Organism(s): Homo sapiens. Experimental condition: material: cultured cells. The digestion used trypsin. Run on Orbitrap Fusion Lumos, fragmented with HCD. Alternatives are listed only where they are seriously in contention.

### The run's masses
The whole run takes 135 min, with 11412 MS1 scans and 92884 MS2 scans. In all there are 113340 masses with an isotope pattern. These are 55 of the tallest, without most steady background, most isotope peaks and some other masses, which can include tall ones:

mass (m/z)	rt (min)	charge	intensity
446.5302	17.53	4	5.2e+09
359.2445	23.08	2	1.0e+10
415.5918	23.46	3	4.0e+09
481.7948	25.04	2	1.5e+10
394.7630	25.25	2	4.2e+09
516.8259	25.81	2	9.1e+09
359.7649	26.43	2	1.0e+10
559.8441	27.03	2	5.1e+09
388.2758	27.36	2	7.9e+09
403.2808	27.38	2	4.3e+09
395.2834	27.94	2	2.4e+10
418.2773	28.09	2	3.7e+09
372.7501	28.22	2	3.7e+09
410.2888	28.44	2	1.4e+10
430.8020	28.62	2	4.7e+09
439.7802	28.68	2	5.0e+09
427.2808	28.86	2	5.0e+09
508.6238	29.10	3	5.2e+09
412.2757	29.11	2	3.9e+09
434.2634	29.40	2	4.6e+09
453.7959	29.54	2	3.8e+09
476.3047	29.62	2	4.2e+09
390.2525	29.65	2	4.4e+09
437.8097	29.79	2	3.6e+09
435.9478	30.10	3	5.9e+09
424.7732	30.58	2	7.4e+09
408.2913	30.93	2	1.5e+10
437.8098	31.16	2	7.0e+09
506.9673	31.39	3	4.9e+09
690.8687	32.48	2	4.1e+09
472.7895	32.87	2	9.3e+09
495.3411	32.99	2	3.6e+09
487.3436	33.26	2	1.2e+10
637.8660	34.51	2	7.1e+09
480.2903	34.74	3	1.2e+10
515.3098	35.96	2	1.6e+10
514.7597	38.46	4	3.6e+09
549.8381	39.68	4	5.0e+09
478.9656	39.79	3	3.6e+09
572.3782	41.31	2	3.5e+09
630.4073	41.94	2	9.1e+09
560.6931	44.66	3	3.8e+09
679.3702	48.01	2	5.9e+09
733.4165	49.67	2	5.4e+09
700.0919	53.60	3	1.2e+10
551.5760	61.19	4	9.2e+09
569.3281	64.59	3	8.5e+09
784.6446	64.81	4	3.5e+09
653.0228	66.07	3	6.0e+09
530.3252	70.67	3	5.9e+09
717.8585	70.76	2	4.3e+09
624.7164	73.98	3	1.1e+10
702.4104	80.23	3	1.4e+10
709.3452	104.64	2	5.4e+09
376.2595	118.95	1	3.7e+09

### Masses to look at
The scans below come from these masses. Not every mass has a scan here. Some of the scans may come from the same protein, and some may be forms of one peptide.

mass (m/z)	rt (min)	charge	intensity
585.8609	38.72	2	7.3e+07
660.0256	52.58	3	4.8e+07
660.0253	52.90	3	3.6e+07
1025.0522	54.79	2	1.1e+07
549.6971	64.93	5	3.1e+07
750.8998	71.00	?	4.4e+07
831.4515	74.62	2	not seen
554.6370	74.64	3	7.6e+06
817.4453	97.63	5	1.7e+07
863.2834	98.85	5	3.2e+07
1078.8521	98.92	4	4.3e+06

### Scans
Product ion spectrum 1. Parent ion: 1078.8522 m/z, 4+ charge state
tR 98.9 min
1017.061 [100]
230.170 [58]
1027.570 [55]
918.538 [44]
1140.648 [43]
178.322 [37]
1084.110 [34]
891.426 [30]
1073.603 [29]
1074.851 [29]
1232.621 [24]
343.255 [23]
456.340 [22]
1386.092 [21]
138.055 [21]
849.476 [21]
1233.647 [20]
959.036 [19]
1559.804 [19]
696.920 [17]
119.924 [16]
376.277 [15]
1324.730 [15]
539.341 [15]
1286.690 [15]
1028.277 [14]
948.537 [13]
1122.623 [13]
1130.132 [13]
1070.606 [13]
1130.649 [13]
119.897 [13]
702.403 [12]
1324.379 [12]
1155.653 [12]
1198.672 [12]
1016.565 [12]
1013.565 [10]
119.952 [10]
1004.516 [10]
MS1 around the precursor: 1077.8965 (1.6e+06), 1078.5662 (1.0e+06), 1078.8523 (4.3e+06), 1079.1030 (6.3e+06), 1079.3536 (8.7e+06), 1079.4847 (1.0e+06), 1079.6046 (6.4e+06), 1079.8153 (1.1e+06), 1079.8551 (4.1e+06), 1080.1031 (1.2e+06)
Leading candidate: (tmt)-LIC(cam)C(cam)DILDVLDK(tmt)HLIPAANTGESK(tmt)VFYYK(tmt) (0.99)
From: 14-3-3 protein epsilon (YWHAE, P62258)
What each peak is: 230.17 whole tag; 343.26 b1; 376.28 y1; 456.34 b2; 539.34 y2; 696.92 y7^2; 702.40 y3; 849.48 y4; 891.43 b5; 918.54 y18^3; 948.54 y5; 959.04 b12^2; 1004.52 b6; 1017.06 y14^2; 1027.57 b13^2; 1073.60 y15^2; 1084.11 b14^2; 1130.13 y16^2; 1140.65 b15^2; 1198.67 y17^2; 1232.62 b8; 1559.80 b11

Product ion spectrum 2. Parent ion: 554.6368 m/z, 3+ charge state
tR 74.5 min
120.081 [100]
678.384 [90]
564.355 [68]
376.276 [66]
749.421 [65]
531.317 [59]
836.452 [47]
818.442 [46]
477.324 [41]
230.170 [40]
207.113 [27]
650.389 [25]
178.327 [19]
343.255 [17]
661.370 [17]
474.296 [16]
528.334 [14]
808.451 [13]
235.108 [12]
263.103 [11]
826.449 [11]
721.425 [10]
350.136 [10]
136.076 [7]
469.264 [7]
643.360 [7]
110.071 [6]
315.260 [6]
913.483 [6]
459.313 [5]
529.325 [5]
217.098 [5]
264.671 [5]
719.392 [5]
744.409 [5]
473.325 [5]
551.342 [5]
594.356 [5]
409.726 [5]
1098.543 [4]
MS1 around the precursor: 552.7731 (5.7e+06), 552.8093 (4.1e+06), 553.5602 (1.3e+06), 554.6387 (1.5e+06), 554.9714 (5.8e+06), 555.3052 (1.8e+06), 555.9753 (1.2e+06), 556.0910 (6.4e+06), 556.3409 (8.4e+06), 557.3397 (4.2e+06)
Leading candidate: (tmt)-LMGFASFDSTK(tmt) (0.99)
From: U4/U6.U5 small nuclear ribonucleoprotein 27 kDa protein (SNRNP27, Q8WVK2)
What each peak is: 120.08 F immonium; 207.11 internal SF-28; 217.10 internal SF-18; 230.17 whole tag; 235.11 internal SF; 263.10 internal FD; 315.26 a1; 343.26 b1; 350.14 internal SFD; 376.28 y1; 459.31 y2-18; 474.30 b2; 477.32 y2; 531.32 b3; 564.36 y3; 650.39 a4; 661.37 y4-18; 678.38 b4; 721.43 a5; 749.42 b5; 818.44 b6-18; 826.45 y5; 836.45 b6; 913.48 y6; 1098.54 b8

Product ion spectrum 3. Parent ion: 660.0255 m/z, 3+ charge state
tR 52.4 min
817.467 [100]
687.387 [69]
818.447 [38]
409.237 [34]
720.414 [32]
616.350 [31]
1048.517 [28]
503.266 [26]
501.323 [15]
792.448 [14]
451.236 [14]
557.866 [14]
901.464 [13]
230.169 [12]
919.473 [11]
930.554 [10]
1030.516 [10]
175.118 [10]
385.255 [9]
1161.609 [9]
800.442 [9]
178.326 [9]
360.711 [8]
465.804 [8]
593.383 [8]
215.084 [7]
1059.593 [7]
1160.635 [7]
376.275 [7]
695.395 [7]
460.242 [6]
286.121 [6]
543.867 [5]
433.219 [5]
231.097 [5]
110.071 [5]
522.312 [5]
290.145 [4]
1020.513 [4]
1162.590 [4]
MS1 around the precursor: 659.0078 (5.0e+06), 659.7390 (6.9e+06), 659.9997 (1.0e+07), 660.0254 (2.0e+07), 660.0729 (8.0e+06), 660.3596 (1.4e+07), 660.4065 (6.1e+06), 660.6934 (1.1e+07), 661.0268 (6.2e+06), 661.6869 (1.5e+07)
Leading candidate: (tmt)-ASDIAMTELPPTHPIR (0.99)
From: 14-3-3 protein epsilon (YWHAE, P62258)
What each peak is: 110.07 H immonium; 175.12 y1; 230.17 whole tag; 231.10 internal TE; 360.71 y6^2; 385.26 y3; 409.24 y7^2; 433.22 internal PPTH; 503.27 b3; 522.31 y4; 616.35 b4; 687.39 b5; 720.41 y6; 800.44 y7-17; 817.47 y7; 901.46 b7-18; 919.47 b7; 930.55 y8; 1030.52 b8-18; 1048.52 b8; 1059.59 y9; 1160.64 y10; 1161.61 b9

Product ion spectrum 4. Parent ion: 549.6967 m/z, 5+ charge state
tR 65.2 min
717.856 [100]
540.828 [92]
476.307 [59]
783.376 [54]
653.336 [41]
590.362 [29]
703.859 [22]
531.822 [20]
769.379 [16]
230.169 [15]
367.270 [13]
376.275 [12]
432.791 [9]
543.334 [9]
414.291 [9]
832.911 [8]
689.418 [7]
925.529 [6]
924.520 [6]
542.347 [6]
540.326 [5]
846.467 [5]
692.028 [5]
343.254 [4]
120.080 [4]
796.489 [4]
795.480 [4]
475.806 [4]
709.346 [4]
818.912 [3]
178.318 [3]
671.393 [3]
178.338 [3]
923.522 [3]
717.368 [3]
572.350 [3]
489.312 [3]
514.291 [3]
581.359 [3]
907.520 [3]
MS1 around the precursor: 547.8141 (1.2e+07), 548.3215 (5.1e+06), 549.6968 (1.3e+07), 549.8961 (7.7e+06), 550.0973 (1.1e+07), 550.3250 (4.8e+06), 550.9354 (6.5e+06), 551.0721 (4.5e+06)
Leading candidate: (tmt)-LAEQAERYDEMVESMK(tmt)K(tmt) (0.99)
From: 14-3-3 protein epsilon (YWHAE, P62258)
What each peak is: 230.17 whole tag; 343.25 b1; 367.27 y2^2; 376.28 y1; 414.29 b2; 432.79 y3^2; 476.31 y4^2; 514.29 b7^2; 531.82 y5-18^2; 540.83 y5^2; 543.33 b3; 581.36 y6-18^2; 590.36 y6^2; 653.34 b9^2; 671.39 b4; 692.03 y13^3; 709.35 b10-17^2; 717.86 b10^2; 783.38 b11^2; 832.91 b12^2

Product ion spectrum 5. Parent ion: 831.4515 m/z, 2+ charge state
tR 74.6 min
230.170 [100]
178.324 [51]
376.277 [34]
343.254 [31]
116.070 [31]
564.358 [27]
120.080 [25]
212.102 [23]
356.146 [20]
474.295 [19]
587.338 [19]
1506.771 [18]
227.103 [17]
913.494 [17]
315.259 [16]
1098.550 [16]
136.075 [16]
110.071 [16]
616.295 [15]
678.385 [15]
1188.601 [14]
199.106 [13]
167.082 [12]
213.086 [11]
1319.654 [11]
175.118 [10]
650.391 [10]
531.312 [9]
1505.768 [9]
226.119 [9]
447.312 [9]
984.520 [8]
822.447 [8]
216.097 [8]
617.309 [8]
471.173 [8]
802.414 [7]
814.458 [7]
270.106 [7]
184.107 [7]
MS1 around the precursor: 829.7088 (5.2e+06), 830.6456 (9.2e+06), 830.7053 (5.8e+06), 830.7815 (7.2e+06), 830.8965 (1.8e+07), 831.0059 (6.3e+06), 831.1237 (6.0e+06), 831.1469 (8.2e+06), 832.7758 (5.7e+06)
Same neutral mass as scan 2, at another charge and at about the same time. Recurring here: that scan's b1, b2, b3, b4, b8, y1, y3 and y6.
Leading candidate: (tmt)-LMGFASFDSTK(tmt) (0.99)
From: U4/U6.U5 small nuclear ribonucleoprotein 27 kDa protein (SNRNP27, Q8WVK2)
What each peak is: 120.08 F immonium; 230.17 whole tag; 315.26 a1; 343.25 b1; 376.28 y1; 474.30 b2; 531.31 b3; 564.36 y3; 650.39 a4; 678.39 b4; 822.45 p-18^2; 913.49 y6; 984.52 y7; 1098.55 b8; 1188.60 y9; 1319.65 y10

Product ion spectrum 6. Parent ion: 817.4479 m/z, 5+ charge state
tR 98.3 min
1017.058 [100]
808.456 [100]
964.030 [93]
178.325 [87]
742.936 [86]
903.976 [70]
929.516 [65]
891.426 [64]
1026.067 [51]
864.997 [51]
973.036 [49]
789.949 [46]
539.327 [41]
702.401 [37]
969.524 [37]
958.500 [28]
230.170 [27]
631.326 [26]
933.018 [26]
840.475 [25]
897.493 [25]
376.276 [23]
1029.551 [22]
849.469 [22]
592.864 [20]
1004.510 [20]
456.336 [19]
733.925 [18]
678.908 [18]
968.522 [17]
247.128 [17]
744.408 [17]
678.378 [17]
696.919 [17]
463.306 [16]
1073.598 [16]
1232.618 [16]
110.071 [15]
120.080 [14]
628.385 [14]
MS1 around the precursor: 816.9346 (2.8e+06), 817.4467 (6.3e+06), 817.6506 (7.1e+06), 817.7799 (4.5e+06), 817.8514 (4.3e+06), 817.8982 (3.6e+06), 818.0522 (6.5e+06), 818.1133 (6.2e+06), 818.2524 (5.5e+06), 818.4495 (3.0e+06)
Compared with scan 1, this peptide measures about 229.18 Da lighter. Shared peaks include scan 1's y1, y3, y4, y7^2, y14^2 and y15^2. Moved by the same mass, divided by the ion's charge: that scan's b14^2 to 969.52, b15^2 to 1026.07.
Leading candidate: LIC(cam)C(cam)DILDVLDK(tmt)HLIPAANTGESK(tmt)VFYYK(tmt) (0.90)
From: 14-3-3 protein epsilon (YWHAE, P62258)
What each peak is: 110.07 H immonium; 120.08 F immonium; 230.17 whole tag; 376.28 y1; 678.38 y14^3; 696.92 y7^2; 702.40 y3; 789.95 y9^2; 840.48 y10^2; 849.47 y4; 897.49 y11^2; 903.98 b13-18^2; 933.02 y12^2; 968.52 y13^2; 969.52 b14^2; 1017.06 y14^2; 1026.07 b15^2; 1073.60 y15^2

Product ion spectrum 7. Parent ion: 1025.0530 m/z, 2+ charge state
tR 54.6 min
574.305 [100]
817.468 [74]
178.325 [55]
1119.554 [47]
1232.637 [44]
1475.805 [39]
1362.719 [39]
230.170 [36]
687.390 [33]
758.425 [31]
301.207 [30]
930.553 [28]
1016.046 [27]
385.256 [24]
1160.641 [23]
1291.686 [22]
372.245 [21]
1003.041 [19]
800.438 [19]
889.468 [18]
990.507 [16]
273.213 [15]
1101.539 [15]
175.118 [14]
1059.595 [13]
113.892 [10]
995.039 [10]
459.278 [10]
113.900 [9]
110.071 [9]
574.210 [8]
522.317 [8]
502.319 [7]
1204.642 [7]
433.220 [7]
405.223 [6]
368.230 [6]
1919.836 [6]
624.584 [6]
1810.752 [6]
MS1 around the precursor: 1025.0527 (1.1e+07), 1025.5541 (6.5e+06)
Compared with scan 3, the neutral mass is about 71.04 Da heavier. The peaks in common include that scan's y1, y3, y4, y7, y8, y9 and y10. Moved by the same mass: scan 3's b3 to 574.31 (b4 here), b4 to 687.39 (b5 here), b5 to 758.43 (b6 here), b7 to 990.51 (b8 here), b8 to 1119.55 (b9 here).
Leading candidate: (tmt)-AASDIAMTELPPTHPIR (0.99)
From: 14-3-3 protein epsilon (YWHAE, P62258)
What each peak is: 110.07 H immonium; 175.12 y1; 230.17 whole tag; 273.21 a1; 301.21 b1; 368.23 y3-17; 372.25 b2; 385.26 y3; 433.22 internal PPTH; 459.28 b3; 522.32 y4; 574.31 b4; 687.39 b5; 758.43 b6; 800.44 y7-17; 817.47 y7; 889.47 b7; 930.55 y8; 990.51 b8; 1016.05 p-18^2; 1059.60 y9; 1101.54 b9-18; 1119.55 b9; 1160.64 y10; 1204.64 a10; 1232.64 b10; 1291.69 y11; 1362.72 y12; 1475.81 y13

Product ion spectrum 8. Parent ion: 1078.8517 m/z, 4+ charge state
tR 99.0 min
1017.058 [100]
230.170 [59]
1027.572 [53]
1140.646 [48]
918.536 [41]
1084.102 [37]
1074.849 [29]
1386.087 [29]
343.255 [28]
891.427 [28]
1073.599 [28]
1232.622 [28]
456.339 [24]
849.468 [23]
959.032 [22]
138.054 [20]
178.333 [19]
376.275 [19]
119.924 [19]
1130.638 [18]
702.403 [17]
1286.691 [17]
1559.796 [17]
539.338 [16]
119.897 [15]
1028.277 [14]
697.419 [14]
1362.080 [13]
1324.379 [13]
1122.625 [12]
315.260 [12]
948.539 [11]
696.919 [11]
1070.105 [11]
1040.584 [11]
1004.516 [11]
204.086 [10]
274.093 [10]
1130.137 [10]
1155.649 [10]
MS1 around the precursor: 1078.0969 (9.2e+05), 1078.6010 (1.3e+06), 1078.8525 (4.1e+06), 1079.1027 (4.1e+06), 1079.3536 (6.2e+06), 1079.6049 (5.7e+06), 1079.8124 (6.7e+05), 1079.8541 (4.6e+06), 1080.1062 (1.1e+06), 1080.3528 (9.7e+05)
The same precursor as scan 1 and at about the same time. The peaks in common include that scan's y3, y4, y5, y7^2, y14^2, y15^2, y16^2 and y18^3.
Leading candidate: (tmt)-LIC(cam)C(cam)DILDVLDK(tmt)HLIPAANTGESK(tmt)VFYYK(tmt) (0.99)
From: 14-3-3 protein epsilon (YWHAE, P62258)
What each peak is: 230.17 whole tag; 315.26 a1; 343.26 b1; 376.28 y1; 456.34 b2; 539.34 y2; 696.92 y7^2; 697.42 y7^2 M+1; 702.40 y3; 849.47 y4; 891.43 b5; 918.54 y18^3; 948.54 y5; 959.03 b12^2; 1004.52 b6; 1017.06 y14^2; 1027.57 b13^2; 1073.60 y15^2; 1084.10 b14^2; 1130.14 y16^2; 1130.64 y16^2 M+1; 1140.65 b15^2; 1232.62 b8; 1559.80 b11

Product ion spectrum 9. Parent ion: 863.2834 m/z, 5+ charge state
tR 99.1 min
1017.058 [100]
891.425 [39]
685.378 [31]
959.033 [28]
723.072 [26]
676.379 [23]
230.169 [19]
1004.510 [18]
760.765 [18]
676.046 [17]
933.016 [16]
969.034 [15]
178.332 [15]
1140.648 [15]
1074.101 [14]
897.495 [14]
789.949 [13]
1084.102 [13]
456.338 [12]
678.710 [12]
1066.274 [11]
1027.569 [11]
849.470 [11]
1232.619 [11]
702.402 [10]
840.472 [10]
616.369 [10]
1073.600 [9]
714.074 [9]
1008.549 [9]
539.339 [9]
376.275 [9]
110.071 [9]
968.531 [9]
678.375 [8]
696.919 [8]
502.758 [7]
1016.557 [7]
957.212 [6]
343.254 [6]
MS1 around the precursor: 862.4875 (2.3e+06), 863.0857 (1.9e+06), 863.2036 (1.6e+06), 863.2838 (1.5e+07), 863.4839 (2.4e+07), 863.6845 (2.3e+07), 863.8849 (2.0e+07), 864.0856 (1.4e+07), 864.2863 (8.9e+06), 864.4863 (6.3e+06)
Same neutral mass as scan 1, at another charge and at about the same time. Shared peaks include that scan's b15^2, y1, y2, y3, y4, y7^2, y14^2 and y15^2.
Leading candidate: (tmt)-LIC(cam)C(cam)DILDVLDK(tmt)HLIPAANTGESK(tmt)VFYYK(tmt) (0.99)
From: 14-3-3 protein epsilon (YWHAE, P62258)
What each peak is: 110.07 H immonium; 230.17 whole tag; 343.25 b1; 376.28 y1; 456.34 b2; 539.34 y2; 616.37 b3; 678.38 y14^3; 678.71 y14^3 M+1; 685.38 b13^3; 696.92 y7^2; 702.40 y3; 723.07 b14^3; 760.77 b15^3; 789.95 y9^2; 840.47 y10^2; 849.47 y4; 891.43 b5; 897.50 y11^2; 933.02 y12^2; 959.03 b12^2; 968.53 y13^2; 969.03 y13^2 M+1; 1004.51 b6; 1008.55 y14-17^2; 1017.06 y14^2; 1027.57 b13^2; 1073.60 y15^2; 1074.10 y15^2 M+1; 1084.10 b14^2; 1140.65 b15^2; 1232.62 b8

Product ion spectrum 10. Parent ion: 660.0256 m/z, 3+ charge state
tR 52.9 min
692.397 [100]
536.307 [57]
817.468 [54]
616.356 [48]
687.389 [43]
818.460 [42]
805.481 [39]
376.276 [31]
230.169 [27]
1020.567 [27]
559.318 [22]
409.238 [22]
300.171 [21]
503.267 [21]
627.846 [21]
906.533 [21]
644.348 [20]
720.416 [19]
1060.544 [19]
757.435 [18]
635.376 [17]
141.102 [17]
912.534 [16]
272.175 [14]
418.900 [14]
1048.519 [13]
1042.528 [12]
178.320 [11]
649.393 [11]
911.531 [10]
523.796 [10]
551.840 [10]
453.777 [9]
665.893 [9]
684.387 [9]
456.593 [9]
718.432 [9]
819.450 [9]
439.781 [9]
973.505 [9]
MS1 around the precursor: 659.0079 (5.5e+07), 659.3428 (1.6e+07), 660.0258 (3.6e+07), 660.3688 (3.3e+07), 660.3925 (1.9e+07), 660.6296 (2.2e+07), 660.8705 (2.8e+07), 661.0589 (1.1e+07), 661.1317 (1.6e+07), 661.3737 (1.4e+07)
Same precursor as scan 3. Shared peaks include that scan's b3, b4, b5, b8, y6, y7 and y7^2.
Leading candidate: (tmt)-ASDIAMTELPPTHPIR (0.90)
From: 14-3-3 protein epsilon (YWHAE, P62258)
What each peak is: 230.17 whole tag; 409.24 y7^2; 503.27 b3; 616.36 b4; 687.39 b5; 720.42 y6; 817.47 y7; 912.53 y8-18; 1048.52 b8

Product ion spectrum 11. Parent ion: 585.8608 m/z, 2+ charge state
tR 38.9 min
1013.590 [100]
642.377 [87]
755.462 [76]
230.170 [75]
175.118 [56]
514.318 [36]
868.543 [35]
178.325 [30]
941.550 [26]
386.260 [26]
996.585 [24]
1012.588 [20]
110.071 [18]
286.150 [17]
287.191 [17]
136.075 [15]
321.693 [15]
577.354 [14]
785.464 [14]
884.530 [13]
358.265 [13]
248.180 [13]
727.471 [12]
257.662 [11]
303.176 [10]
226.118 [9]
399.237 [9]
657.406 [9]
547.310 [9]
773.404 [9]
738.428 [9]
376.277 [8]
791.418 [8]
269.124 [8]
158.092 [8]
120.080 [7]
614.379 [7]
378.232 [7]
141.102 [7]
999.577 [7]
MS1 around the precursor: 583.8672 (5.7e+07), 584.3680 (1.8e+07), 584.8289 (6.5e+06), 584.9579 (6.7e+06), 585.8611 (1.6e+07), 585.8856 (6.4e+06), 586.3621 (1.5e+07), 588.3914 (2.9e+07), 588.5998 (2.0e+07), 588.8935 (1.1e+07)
Leading candidate: (tmt)-GVQQLIQR (0.99)
From: Xaa-Pro aminopeptidase 3 (XPNPEP3, Q9NQH7)
What each peak is: 158.09 y1-17; 175.12 y1; 230.17 whole tag; 286.15 y2-17; 287.19 b1; 303.18 y2; 358.27 a2; 386.26 b2; 399.24 y3-17; 514.32 b3; 577.35 p-17^2; 614.38 a4; 642.38 b4; 657.41 y5; 727.47 a5; 738.43 b5-17; 755.46 b5; 785.46 y6; 868.54 b6; 884.53 y7

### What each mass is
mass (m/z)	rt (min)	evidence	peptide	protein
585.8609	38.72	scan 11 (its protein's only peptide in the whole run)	(tmt)-GVQQLIQR	XPNPEP3 (rests on one peptide)
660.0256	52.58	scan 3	(tmt)-ASDIAMTELPPTHPIR	YWHAE
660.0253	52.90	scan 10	(tmt)-ASDIAMTELPPTHPIR	YWHAE
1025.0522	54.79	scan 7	(tmt)-AASDIAMTELPPTHPIR	YWHAE
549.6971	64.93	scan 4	(tmt)-LAEQAERYDEMVESMK(tmt)K(tmt)	YWHAE
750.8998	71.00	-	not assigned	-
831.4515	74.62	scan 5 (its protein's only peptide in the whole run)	(tmt)-LMGFASFDSTK(tmt)	SNRNP27 (rests on one peptide)
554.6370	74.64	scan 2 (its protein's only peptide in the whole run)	(tmt)-LMGFASFDSTK(tmt)	SNRNP27 (rests on one peptide)
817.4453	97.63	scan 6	LIC(cam)C(cam)DILDVLDK(tmt)HLIPAANTGESK(tmt)VFYYK(tmt)	YWHAE
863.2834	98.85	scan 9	(tmt)-LIC(cam)C(cam)DILDVLDK(tmt)HLIPAANTGESK(tmt)VFYYK(tmt)	YWHAE
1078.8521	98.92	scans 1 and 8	(tmt)-LIC(cam)C(cam)DILDVLDK(tmt)HLIPAANTGESK(tmt)VFYYK(tmt)	YWHAE

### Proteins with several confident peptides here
- Scans 1, 3, 4, 6, 7, 8, 9 and 10: 4 peptides of 14-3-3 protein epsilon (YWHAE, P62258). These scans cover residues 13-29, 95-123 and 154-170 of its 255 residues.